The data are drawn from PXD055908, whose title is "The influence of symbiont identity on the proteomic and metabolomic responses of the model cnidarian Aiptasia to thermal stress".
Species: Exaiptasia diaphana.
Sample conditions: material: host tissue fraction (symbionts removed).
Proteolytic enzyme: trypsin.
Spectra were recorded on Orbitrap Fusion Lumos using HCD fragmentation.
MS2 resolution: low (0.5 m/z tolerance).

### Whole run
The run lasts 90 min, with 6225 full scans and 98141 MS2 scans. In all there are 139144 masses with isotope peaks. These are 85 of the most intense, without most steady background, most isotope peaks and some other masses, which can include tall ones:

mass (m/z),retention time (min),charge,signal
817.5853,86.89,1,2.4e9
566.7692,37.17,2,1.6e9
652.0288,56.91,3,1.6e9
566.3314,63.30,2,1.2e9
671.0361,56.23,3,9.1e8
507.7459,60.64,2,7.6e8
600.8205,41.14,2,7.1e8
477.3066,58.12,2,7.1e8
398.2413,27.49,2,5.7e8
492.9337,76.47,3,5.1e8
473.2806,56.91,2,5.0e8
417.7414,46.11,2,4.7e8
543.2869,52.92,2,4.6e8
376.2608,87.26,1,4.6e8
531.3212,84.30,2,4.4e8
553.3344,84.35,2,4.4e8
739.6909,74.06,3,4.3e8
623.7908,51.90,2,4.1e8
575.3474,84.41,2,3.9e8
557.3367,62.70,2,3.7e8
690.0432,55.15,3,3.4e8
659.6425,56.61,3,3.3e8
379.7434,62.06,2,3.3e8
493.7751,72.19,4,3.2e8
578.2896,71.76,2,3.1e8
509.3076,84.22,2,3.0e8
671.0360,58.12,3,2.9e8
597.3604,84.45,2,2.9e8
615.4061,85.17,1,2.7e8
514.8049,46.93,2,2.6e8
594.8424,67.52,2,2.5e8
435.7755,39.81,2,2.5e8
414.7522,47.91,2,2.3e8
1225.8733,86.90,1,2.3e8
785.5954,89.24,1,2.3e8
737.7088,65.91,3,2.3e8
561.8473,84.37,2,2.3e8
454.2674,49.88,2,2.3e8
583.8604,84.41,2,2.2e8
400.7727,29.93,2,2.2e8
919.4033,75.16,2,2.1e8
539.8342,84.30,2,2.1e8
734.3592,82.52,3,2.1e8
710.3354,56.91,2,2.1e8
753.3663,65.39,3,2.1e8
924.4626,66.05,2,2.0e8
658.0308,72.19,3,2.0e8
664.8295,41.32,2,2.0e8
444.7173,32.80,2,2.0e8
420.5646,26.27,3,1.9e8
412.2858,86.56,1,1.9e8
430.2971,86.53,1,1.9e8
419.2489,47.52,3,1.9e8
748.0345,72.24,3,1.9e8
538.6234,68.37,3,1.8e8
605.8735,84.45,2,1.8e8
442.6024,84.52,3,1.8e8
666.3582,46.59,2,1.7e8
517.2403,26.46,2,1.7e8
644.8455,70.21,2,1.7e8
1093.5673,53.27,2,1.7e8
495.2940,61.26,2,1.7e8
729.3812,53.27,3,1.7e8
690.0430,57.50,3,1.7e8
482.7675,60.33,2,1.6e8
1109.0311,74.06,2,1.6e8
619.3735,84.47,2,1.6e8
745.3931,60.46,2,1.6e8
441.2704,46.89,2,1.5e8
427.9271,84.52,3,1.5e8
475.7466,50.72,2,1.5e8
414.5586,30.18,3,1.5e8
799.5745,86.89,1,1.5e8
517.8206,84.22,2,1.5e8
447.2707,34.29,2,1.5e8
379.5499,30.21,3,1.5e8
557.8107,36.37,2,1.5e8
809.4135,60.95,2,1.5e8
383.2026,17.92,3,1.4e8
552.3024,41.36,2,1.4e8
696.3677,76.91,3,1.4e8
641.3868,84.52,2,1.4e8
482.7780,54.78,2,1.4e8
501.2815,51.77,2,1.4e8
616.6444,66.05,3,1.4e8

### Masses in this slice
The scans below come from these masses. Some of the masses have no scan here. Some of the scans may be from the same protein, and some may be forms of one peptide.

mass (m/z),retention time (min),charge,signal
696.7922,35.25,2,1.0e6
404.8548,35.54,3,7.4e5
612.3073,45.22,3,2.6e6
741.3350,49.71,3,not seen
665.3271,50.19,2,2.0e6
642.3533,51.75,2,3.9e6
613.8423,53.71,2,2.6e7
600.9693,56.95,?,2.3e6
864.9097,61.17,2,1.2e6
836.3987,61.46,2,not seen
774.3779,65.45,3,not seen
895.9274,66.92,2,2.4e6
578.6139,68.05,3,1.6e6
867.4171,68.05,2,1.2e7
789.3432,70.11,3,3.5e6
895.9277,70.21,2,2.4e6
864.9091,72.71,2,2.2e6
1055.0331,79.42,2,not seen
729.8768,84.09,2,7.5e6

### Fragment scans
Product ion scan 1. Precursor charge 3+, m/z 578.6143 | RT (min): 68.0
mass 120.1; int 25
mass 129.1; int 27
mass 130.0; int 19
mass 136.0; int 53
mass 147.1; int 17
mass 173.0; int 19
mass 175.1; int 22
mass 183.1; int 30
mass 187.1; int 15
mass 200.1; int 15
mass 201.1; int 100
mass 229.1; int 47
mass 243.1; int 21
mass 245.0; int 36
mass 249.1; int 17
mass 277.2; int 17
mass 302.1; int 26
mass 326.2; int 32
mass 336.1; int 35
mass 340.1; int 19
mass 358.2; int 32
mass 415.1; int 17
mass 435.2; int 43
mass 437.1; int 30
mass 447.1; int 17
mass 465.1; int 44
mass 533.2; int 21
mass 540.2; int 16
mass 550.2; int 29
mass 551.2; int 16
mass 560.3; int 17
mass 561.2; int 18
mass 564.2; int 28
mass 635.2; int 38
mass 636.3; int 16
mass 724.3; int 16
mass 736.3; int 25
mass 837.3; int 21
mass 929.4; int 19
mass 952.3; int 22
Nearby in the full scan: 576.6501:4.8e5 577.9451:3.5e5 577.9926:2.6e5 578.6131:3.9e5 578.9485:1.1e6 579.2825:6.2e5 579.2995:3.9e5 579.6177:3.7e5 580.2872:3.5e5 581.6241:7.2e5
Ions assigned: y1 +R 175.1, y3 +PY 435.2, y4 +E 564.2, y5 +A 635.2, y6 +T 736.3, y7 +T 837.3, y8 +D 952.3, b2 +DL 229.1, b3 +E 358.2, b3-H2O 340.1, b4-H2O 437.1, a2 201.1, a5 540.2, b10 2+ or b5-H2O 550.2, imm(Y) 136.0, y5 isotope 636.3
Suggested sequence: DLEPLDVDTTAEPYR
Match probability: 99%

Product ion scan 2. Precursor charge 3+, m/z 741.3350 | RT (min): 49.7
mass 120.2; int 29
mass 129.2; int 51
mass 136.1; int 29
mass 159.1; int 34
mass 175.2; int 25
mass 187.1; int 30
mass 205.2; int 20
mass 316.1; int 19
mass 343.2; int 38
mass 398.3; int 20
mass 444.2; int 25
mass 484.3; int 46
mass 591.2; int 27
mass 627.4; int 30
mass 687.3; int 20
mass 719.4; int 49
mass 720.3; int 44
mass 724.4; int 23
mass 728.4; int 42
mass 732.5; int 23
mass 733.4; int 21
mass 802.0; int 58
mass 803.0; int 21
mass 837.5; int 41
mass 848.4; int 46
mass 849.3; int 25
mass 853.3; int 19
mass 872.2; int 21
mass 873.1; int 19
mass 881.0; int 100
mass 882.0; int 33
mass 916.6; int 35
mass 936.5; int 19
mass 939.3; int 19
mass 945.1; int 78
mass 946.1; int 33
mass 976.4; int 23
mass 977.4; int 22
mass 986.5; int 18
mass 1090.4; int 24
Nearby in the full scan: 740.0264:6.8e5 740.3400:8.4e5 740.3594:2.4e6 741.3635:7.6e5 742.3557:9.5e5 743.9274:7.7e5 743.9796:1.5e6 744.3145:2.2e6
Ions assigned: y1 +R 175.2, y3 +PA 343.2, y4 +T 444.2, y5 +F 591.2, y6 +Q 719.4, y7 +E 848.4, y8 +K 976.4, y9 +N 1090.4, y10 2+ +Y 627.4, y12 2+ +SD 728.4, y13 2+ +F 802.0, y14 2+ +A 837.5, y15 2+ +S 881.0, y16 2+ +A 916.6, y17 2+ +G 945.1, b2 +GE 187.1, b3-H2O 316.1, a2 159.1, imm(F) 120.2, imm(Y) 136.1, y7 isotope 849.3
Suggested sequence: GEM[Oxidation]GASAFSDYNKEQFTPAR
Match probability: 99%

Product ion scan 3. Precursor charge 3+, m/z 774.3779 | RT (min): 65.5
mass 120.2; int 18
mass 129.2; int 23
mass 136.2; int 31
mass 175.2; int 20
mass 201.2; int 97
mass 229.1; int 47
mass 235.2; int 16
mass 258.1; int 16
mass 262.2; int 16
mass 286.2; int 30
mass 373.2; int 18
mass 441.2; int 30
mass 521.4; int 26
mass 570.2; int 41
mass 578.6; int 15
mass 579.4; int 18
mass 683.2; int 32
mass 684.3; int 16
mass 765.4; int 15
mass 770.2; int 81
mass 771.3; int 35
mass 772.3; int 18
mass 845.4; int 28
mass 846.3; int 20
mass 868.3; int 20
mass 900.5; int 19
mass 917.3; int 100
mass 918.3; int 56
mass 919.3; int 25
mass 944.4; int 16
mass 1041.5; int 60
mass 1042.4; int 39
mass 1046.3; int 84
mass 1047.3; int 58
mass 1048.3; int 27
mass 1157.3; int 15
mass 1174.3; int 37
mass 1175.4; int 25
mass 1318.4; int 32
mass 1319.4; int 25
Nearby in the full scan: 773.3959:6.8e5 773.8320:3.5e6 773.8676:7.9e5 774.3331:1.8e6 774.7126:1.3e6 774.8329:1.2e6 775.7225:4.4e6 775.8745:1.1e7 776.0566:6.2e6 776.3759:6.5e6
Ions assigned: y8 845.4, y9 +V 944.4, y10 +P 1041.5, y10 2+ 521.4, y1-H2O 129.2, imm(F) 120.2, imm(Y) 136.2, y10 isotope 1042.4
Suggested sequence: YGESEADTIAELPVGTANAHFK at M+1
Match probability: 60%

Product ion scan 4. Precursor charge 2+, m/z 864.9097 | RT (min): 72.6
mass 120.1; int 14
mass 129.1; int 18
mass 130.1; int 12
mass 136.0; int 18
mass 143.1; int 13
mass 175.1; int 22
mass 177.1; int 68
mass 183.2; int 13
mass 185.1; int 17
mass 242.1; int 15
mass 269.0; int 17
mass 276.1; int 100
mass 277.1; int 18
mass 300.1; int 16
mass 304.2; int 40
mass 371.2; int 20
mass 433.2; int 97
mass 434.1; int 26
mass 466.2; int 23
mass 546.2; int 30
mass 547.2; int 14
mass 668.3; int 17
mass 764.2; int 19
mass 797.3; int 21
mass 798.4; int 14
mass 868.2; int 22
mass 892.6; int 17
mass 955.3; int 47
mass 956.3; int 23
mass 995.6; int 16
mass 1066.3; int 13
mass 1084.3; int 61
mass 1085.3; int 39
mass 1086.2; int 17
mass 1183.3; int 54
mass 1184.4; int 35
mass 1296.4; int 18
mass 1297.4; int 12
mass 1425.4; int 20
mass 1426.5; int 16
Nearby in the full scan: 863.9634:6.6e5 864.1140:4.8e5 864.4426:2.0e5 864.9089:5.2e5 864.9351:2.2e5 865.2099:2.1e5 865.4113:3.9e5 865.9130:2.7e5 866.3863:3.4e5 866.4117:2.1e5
Ions assigned: y1 +R 175.1, y3 +YQ 466.2, y5 +SD 668.3, y6 +E 797.3, y7 +A 868.2, y8 +S 955.3, y9 +E 1084.3, y10 +V 1183.3, y11 +I 1296.4, y12 +E 1425.4, b2 +[Carbamidomethyl]-FV 304.2, b3 +E 433.2, b4 +I 546.2, y9-H2O 1066.3, a1 177.1, a2 276.1, imm(F) 120.1, imm(Y) 136.0, b3 isotope 434.1, b4 isotope 547.2, y8 isotope 956.3, y9 isotope 1085.3, y10 isotope 1184.4, y11 isotope 1297.4
Suggested sequence: [Carbamidomethyl]-FVEIVESAESDYQR
Match probability: 65%

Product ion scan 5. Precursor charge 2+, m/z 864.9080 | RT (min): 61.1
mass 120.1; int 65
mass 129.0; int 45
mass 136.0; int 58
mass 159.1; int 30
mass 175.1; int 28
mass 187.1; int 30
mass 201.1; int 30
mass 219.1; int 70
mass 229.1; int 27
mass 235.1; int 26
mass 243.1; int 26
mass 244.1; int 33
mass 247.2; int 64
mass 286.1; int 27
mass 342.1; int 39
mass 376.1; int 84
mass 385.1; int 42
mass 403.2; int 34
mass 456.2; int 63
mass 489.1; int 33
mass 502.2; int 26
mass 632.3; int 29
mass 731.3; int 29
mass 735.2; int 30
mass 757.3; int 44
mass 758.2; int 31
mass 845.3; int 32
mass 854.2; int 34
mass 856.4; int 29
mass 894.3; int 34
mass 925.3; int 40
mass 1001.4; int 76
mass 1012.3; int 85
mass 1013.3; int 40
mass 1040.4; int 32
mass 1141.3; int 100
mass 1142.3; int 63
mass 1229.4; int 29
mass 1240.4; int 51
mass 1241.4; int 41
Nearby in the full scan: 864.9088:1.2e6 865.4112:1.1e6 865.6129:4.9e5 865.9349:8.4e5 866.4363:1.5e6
Ions assigned: y1 +R 175.1, y6 854.2, y7 +A 925.3, y8 +S 1012.3, y9 +E 1141.3, y10 +V 1240.4, b2 +FV 247.2, b3 +E 376.1, b4 +I 489.1, y2-NH3 286.1, b2-H2O 229.1, a2 219.1, imm(Y) 136.0, y8 isotope 1013.3, y9 isotope 1142.3, y10 isotope 1241.4
Suggested sequence: FVEIVESAE[Carbamidomethyl]SDYQR
Match probability: 40%
Not ruled out: FVEIVESAESD[Carbamidomethyl]YQR [35%]
Too few site-determining ions to place the modification firmly.

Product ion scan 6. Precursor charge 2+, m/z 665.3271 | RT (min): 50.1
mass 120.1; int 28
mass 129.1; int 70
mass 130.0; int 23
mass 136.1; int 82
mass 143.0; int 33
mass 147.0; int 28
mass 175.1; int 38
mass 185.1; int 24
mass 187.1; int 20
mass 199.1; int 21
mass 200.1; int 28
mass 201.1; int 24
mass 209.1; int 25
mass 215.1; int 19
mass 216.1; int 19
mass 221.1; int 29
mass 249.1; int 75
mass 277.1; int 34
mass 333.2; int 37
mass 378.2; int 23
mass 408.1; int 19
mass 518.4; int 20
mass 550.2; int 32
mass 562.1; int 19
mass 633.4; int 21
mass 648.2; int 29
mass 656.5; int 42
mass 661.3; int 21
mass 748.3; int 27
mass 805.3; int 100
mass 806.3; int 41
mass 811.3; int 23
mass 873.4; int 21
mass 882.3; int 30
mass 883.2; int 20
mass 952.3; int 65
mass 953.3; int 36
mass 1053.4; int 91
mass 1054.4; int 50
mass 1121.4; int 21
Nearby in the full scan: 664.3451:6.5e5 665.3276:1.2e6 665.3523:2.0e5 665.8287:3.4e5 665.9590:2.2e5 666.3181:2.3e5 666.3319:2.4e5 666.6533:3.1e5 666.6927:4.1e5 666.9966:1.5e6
Ions assigned: y1 +R 175.1, y3 +GT 333.2, y5 +ND 562.1, y6 +V 661.3, y7 +S 748.3, y8 +G 805.3, y9 +F 952.3, y10 +T 1053.4, b2 +LY 277.1, b3 +T 378.2, b8 882.3, y10-H2O 2+ 518.4, a2 249.1, precursor-H2O 2+ 656.5, imm(F) 120.1, imm(Y) 136.1, y8 isotope 806.3, b8 isotope 883.2, y9 isotope 953.3
Suggested sequence: LYTFGSVNDGTR
Match probability: 99%

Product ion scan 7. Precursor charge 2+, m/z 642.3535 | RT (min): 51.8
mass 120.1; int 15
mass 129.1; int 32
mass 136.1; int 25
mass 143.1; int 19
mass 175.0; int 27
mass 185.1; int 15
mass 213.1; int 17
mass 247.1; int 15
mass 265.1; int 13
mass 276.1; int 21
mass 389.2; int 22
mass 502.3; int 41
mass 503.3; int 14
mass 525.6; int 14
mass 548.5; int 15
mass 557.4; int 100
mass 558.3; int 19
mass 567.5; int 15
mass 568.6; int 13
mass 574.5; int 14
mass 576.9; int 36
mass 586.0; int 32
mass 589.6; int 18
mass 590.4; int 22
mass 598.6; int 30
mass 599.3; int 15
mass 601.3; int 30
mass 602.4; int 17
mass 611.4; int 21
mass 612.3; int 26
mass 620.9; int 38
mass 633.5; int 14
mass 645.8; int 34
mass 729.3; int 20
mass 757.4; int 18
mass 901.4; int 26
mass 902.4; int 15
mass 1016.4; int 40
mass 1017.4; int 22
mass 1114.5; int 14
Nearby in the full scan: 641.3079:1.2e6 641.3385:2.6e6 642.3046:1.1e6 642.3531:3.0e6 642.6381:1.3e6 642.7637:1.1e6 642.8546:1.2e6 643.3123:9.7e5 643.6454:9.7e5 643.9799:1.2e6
Ions assigned: y1 +R 175.0, y2 +T 276.1, y3 +I 389.2, y4 +L 502.3, y5 +V 601.3, y6 +Q 729.3, y7 +D[Carbamidomethyl] 901.4, y8 +D 1016.4, y9 2+ +P 557.4, y10 2+ +G 586.0, y10-H2O 2+ 576.9, a2 143.1, precursor-H2O 2+ 633.5, y4 isotope 503.3, y7 isotope 902.4, y8 isotope 1017.4
Suggested sequence: LGPDD[Carbamidomethyl]QVLITR
Match probability: 70%

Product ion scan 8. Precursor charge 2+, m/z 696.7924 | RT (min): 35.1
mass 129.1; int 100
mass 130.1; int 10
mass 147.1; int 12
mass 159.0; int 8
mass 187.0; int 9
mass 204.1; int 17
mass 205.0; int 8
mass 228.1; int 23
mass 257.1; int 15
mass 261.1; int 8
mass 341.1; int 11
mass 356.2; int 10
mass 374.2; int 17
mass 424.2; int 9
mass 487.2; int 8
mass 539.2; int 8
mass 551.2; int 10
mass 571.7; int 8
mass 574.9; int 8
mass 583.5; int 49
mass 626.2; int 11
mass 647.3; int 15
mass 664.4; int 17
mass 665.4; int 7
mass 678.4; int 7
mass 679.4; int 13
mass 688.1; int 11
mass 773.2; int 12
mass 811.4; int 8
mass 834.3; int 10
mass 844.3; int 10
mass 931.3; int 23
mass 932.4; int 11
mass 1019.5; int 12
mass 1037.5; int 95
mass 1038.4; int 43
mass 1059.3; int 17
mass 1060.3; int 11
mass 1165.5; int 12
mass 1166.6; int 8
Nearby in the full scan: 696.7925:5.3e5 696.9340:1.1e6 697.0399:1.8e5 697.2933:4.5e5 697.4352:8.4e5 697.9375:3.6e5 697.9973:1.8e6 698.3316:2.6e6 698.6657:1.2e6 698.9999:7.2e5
Against scan 2, the neutral mass is about 829.41 Da lighter. The peaks in common include scan 2's b2. Moved by the same mass: scan 2's y8 to 147.1 (y1 here), y9 to 261.1 (y2 here).
Ions assigned: y1 +K 147.1, y2 +N 261.1, y3 +Y 424.2, y4 +D 539.2, y5 +S 626.2, y6 +F 773.2, y7 +A 844.3, y8 +S 931.3, y10 +GA 1059.3, b2 +GE 187.0, y1-H2O 129.1, a2 159.0, y8 isotope 932.4, y10 isotope 1060.3
Suggested sequence: GEM[Oxidation]GASAFSDYNK
Match probability: 99%

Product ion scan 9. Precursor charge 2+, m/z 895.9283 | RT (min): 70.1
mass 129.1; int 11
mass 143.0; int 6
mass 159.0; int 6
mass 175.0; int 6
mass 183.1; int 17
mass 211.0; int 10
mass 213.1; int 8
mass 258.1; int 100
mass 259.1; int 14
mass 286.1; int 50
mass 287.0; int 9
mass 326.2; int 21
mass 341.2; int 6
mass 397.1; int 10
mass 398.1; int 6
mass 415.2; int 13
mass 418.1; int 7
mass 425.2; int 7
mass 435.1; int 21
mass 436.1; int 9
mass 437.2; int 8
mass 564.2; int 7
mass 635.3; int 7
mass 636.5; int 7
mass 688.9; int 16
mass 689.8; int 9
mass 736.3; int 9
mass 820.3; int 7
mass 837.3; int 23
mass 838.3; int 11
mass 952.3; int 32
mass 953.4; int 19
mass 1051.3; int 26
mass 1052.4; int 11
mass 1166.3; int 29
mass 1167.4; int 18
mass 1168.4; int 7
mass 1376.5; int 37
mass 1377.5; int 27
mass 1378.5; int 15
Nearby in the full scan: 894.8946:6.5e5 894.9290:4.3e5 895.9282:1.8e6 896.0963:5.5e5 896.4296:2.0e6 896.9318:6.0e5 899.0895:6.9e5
Ions assigned: y1 +R 175.0, y3 +PY 435.1, y4 +E 564.2, y5 +A 635.3, y6 +T 736.3, y7 +T 837.3, y8 +D 952.3, y9 +V 1051.3, y10 +D 1166.3, y12 +PL 1376.5, y12 2+ 688.9, b2 +[Carbamidomethyl]-DL 286.1, b3 +E 415.2, y3-NH3 418.1, y7-NH3 820.3, b3-H2O 397.1, a2 258.1, y7 isotope 838.3, y8 isotope 953.4, y9 isotope 1052.4, y10 isotope 1167.4, y12 isotope 1377.5
Suggested sequence: [Carbamidomethyl]-DLEPLDVDTTAEPYR
Match probability: 35%
Not ruled out: D[Carbamidomethyl]LEPLDVDTTAEPYR [30%]
Too few site-determining ions to place the modification firmly.

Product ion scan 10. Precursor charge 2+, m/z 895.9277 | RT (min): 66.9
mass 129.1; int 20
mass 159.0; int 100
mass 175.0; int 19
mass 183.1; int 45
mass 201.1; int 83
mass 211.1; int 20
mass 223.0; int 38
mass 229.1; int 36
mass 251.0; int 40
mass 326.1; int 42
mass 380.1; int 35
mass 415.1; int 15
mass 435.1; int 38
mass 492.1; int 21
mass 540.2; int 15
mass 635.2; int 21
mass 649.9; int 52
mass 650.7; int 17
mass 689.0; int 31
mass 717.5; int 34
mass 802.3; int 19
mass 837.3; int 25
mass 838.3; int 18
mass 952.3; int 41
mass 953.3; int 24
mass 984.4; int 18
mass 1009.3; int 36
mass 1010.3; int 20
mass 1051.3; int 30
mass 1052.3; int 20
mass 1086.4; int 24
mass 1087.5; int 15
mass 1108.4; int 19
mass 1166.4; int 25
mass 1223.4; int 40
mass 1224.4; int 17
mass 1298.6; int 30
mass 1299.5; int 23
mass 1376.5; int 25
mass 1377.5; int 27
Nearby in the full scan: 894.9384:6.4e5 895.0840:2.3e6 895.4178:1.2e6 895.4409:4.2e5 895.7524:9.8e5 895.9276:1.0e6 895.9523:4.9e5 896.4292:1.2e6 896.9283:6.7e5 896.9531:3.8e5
Relative to scan 1, the neutral mass is about 57.02 Da heavier. Recurring here: scan 1's b2, y1, y3, y5, y7 and y8. Moved by the same mass: scan 1's b3 to 415.1.
Ions assigned: y1 +R 175.0, y3 +PY 435.1, y5 +AE 635.2, y7 +TT 837.3, y8 +D 952.3, y9 +V 1051.3, y10 +D 1166.4, y12 +PL 1376.5, y12 2+ 689.0, b2 +DL 229.1, b3 +E[Carbamidomethyl] 415.1, b2-H2O 211.1, a2 201.1, y8 isotope 953.3, y9 isotope 1052.3, y12 isotope 1377.5
Suggested sequence: DLE[Carbamidomethyl]PLDVDTTAEPYR
Match probability: 70%

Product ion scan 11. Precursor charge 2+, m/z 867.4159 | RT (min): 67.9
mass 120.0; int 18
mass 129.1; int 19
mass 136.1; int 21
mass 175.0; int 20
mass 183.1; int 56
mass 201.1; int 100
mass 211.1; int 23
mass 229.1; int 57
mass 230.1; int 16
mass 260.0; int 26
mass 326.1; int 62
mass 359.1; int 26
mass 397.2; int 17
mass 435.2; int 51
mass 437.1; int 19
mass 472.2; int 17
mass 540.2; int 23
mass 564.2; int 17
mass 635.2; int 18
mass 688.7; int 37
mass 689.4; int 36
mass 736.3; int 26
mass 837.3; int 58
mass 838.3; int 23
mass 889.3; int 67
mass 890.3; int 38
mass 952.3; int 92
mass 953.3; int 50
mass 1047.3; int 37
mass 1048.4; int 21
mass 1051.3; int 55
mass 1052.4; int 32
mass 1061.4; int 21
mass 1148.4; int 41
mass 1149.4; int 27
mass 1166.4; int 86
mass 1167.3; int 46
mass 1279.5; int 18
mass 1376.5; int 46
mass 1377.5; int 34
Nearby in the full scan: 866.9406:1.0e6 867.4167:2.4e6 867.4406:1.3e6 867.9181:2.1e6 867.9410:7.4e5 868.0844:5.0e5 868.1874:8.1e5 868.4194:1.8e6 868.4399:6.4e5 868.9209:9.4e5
Same neutral mass as scan 1, at another charge and at about the same time. Shared peaks include scan 1's b2, y1, y3, y4, y5, y6, y7 and y8.
Ions assigned: y1 +R 175.0, y3 +PY 435.2, y4 +E 564.2, y5 +A 635.2, y6 +T 736.3, y7 +T 837.3, y8 +D 952.3, y9 +V 1051.3, y10 +D 1166.4, y11 +L 1279.5, y12 +P 1376.5, y12 2+ 688.7, b2 +DL 229.1, b2-H2O 211.1, b4-H2O 437.1, a2 201.1, a5 540.2, imm(Y) 136.1, y7 isotope 838.3, y8 isotope 953.3, y9 isotope 1052.4, y10 isotope 1167.3, y12 isotope 1377.5
Suggested sequence: DLEPLDVDTTAEPYR
Match probability: 99%

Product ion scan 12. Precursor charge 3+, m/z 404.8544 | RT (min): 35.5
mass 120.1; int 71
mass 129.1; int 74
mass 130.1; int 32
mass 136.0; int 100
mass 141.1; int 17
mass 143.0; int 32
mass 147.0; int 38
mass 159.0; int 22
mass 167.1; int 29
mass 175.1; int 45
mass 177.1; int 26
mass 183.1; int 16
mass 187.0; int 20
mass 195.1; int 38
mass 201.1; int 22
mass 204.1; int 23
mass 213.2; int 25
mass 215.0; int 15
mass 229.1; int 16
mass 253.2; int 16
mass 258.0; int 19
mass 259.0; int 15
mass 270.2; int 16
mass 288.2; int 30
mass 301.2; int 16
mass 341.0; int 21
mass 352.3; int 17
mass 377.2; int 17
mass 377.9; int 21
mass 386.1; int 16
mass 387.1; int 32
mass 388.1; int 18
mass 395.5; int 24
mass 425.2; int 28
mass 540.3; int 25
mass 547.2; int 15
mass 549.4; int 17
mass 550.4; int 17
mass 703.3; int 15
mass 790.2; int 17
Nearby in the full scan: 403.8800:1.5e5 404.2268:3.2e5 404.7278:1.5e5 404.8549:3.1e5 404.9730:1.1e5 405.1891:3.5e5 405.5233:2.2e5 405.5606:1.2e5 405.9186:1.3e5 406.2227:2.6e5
Ions assigned: y1 +R 175.1, y2 +L 288.2, y3 +H 425.2, y3 2+ 213.2, y4 +D 540.3, y5 +Y 703.3, y5 2+ 352.3, y6 +S 790.2, b2-H2O 258.0, imm(F) 120.1, imm(Y) 136.0
Suggested sequence: QM[Oxidation]FSYDHLR
Match probability: 99%

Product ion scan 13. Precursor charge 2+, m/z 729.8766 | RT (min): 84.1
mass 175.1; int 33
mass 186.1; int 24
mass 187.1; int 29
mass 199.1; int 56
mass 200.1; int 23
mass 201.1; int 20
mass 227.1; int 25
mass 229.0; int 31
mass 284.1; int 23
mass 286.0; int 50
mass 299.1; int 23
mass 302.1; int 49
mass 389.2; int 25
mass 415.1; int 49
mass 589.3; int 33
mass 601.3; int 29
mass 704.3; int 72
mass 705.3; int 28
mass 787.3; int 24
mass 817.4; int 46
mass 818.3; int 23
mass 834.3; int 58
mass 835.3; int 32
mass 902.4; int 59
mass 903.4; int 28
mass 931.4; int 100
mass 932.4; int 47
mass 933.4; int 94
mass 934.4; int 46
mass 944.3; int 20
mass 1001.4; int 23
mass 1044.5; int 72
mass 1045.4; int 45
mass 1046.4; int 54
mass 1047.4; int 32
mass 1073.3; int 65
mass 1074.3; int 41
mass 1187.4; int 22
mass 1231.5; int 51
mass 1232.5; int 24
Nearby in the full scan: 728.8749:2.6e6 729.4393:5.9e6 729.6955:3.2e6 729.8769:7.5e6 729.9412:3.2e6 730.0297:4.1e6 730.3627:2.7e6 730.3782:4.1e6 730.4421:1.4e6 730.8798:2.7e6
Ions assigned: y1 +R 175.1, y3 +IT 389.2, y5 +SI 589.3, y6 +D 704.3, y7 +I 817.4, y8 +N 931.4, y9 +L 1044.5, b2 +[Acetyl]-AD 229.0, b3 +G 286.0, b4 +E 415.1, y6 isotope 705.3, y7 isotope 818.3, y8 isotope 932.4, y9 isotope 1045.4
Suggested sequence: [Acetyl]-ADGELNIDSIITR
Match probability: 99%

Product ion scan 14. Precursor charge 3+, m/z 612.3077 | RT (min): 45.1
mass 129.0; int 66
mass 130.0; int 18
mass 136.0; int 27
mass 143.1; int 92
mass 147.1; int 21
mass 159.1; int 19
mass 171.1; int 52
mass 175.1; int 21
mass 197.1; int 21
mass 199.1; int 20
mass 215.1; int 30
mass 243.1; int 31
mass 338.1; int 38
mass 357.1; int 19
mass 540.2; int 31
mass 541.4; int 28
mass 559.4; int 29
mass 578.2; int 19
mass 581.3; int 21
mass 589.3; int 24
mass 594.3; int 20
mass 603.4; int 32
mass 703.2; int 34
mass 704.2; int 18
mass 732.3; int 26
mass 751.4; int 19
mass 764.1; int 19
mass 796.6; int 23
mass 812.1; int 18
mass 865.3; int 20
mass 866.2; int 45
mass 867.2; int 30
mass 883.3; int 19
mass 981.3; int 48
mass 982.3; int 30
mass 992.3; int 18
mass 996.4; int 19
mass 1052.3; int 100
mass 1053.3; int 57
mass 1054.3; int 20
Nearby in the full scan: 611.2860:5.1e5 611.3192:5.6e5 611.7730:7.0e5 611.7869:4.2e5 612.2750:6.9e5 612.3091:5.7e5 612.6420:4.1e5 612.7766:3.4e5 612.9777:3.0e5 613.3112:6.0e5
Ions assigned: y1 +R 175.1, y6 578.2, y8 +GE 764.1, y9 +T 865.3, y14 2+ 732.3, b2 +EL 243.1, a2 215.1
Suggested sequence: ELEEDIKITGESGTASR
Match probability: 90%

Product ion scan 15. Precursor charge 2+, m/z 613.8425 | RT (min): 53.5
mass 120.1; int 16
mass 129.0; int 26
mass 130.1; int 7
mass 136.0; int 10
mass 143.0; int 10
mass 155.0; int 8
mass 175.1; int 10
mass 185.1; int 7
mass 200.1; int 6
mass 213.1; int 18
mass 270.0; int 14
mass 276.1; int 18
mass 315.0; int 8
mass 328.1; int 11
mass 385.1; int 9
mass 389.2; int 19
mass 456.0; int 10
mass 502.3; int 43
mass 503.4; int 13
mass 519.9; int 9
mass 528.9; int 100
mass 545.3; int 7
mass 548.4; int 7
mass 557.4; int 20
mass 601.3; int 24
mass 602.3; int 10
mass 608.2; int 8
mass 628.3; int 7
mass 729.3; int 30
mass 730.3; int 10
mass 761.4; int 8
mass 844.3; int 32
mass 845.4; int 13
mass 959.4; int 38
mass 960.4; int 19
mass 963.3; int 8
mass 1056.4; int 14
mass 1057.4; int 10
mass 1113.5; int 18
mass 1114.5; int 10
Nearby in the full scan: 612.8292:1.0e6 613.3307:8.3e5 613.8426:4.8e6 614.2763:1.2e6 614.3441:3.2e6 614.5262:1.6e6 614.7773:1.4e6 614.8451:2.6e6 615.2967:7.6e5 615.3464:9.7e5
Ions assigned: y1 +R 175.1, y2 +T 276.1, y3 +I 389.2, y4 +L 502.3, y5 +V 601.3, y6 +Q 729.3, y7 +D 844.3, y8 +D 959.4, y9 +P 1056.4, y9 2+ 528.9, y10 +G 1113.5, y10 2+ 557.4, y9-H2O 2+ 519.9, y10-H2O 2+ 548.4, b6-H2O 608.2, a2 143.0, y4 isotope 503.4, y5 isotope 602.3, y6 isotope 730.3, y7 isotope 845.4, y8 isotope 960.4, y9 isotope 1057.4, y10 isotope 1114.5
Suggested sequence: LGPDDQVLITR
Match probability: 99%

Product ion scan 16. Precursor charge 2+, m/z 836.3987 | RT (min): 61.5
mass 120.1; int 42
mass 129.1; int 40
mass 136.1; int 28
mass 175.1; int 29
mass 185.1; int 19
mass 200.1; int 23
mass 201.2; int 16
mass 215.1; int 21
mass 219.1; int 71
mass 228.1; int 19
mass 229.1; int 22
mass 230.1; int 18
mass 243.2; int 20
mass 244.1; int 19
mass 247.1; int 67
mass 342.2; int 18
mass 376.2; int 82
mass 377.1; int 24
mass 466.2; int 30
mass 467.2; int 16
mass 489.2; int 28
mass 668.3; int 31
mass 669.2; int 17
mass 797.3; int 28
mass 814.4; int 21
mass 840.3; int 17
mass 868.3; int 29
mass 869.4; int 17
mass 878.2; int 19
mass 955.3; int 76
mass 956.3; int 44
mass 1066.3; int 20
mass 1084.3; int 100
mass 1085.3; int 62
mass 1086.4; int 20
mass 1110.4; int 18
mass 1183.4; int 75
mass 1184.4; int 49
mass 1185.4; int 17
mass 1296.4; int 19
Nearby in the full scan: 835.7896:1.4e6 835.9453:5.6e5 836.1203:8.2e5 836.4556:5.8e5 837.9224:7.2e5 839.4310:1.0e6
Ions assigned: y1 +R 175.1, y3 +YQ 466.2, y5 +SD 668.3, y6 +E 797.3, y7 +A 868.3, y8 +S 955.3, y9 +E 1084.3, y10 +V 1183.4, y11 +I 1296.4, b2 +FV 247.1, b3 +E 376.2, b4 +I 489.2, y9-H2O 1066.3, b2-H2O 229.1, a2 219.1, imm(Y) 136.1, b3 isotope 377.1, y5 isotope 669.2, y7 isotope 869.4, y8 isotope 956.3, y9 isotope 1085.3, y10 isotope 1184.4
Suggested sequence: FVEIVESAESDYQR
Match probability: 99%

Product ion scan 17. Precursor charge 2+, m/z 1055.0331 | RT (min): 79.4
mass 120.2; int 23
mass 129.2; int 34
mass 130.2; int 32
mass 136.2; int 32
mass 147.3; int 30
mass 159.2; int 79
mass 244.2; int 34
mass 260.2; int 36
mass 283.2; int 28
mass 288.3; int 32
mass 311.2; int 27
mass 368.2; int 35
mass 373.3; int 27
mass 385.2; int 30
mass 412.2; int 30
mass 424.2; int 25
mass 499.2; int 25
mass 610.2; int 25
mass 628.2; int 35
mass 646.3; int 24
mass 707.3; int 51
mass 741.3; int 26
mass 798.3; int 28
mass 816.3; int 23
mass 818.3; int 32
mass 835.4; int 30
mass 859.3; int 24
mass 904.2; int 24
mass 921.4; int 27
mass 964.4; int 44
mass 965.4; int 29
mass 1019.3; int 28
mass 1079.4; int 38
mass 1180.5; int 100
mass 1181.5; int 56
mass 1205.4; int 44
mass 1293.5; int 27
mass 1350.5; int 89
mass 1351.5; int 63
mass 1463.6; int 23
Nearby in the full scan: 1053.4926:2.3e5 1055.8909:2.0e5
Ions assigned: y1 +K 147.3, y2 +I 260.2, y3 +L 373.3, y6 +GNY 707.3, y7 +Q 835.4, y8 +E 964.4, y9 +D 1079.4, y10 +T 1180.5, y11 +I 1293.5, y12 +G 1350.5, y13 +L 1463.6, y18 2+ 1019.3, b3 +AAT 244.2, b6 +WSE 646.3, b8 +LG 816.3, b4-H2O 412.2, b5-H2O 499.2, b6-H2O 628.2, b7-H2O 741.3, b8-H2O 798.3, imm(Y) 136.2, imm(W) 159.2, y8 isotope 965.4, y10 isotope 1181.5, y12 isotope 1351.5
Suggested sequence: AATWSELGITDEQGNYLIK
Match probability: 99%

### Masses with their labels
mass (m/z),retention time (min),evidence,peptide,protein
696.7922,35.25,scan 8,GEM[Oxidation]GASAFSDYNK,F-actin-capping protein subunit alpha (A0A913WUY5)
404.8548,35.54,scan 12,QM[Oxidation]FSYDHLR,F-actin-capping protein subunit alpha (A0A913WUY5)
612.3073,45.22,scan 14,ELEEDIKITGESGTASR,F-actin-capping protein subunit alpha (A0A913WUY5)
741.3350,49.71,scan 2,GEM[Oxidation]GASAFSDYNKEQFTPAR,F-actin-capping protein subunit alpha (A0A913WUY5)
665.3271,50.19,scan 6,LYTFGSVNDGTR,Peptidase M12B domain-containing protein (A0A913XFU9)
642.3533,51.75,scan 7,LGPDD[Carbamidomethyl]QVLITR (uncertain),"F-actin-capping protein subunit alpha (A0A913WUY5), if the peptide is right"
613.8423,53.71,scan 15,LGPDDQVLITR,F-actin-capping protein subunit alpha (A0A913WUY5)
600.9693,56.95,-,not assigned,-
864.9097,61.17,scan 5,FVEIVESAE[Carbamidomethyl]SDYQR (only a guess),"F-actin-capping protein subunit alpha (A0A913WUY5), if the peptide is right"
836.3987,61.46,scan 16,FVEIVESAESDYQR,F-actin-capping protein subunit alpha (A0A913WUY5)
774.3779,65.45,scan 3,YGESEADTIAELPVGTANAHFK at M+1 (uncertain),"Peptidase M12B domain-containing protein (A0A913XFU9), if the peptide is right"
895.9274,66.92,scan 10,DLE[Carbamidomethyl]PLDVDTTAEPYR (uncertain),"F-actin-capping protein subunit alpha (A0A913WUY5), if the peptide is right"
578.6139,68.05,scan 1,DLEPLDVDTTAEPYR,F-actin-capping protein subunit alpha (A0A913WUY5)
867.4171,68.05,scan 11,DLEPLDVDTTAEPYR,F-actin-capping protein subunit alpha (A0A913WUY5)
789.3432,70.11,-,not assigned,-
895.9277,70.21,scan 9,[Carbamidomethyl]-DLEPLDVDTTAEPYR (only a guess),"F-actin-capping protein subunit alpha (A0A913WUY5), if the peptide is right"
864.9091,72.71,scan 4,[Carbamidomethyl]-FVEIVESAESDYQR (uncertain),"F-actin-capping protein subunit alpha (A0A913WUY5), if the peptide is right"
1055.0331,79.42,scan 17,AATWSELGITDEQGNYLIK,Peptidase M12B domain-containing protein (A0A913XFU9)
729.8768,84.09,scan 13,[Acetyl]-ADGELNIDSIITR,Serine/threonine-protein phosphatase (A0A913XJA3)

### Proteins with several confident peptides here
- Scans 1, 2, 8, 11, 12, 14, 15 and 16: 7 peptides of F-actin-capping protein subunit alpha (A0A913WUY5). These scans cover residues 90-120, 136-144, 149-163 and 256-286 of its 331 residues. Scans 4, 5, 7, 9 and 10 may belong here too.
- Scans 6 and 17: 2 peptides of Peptidase M12B domain-containing protein (A0A913XFU9). These scans cover residues 618-629 and 714-732 of its 1188 residues. Scan 3 may belong here too.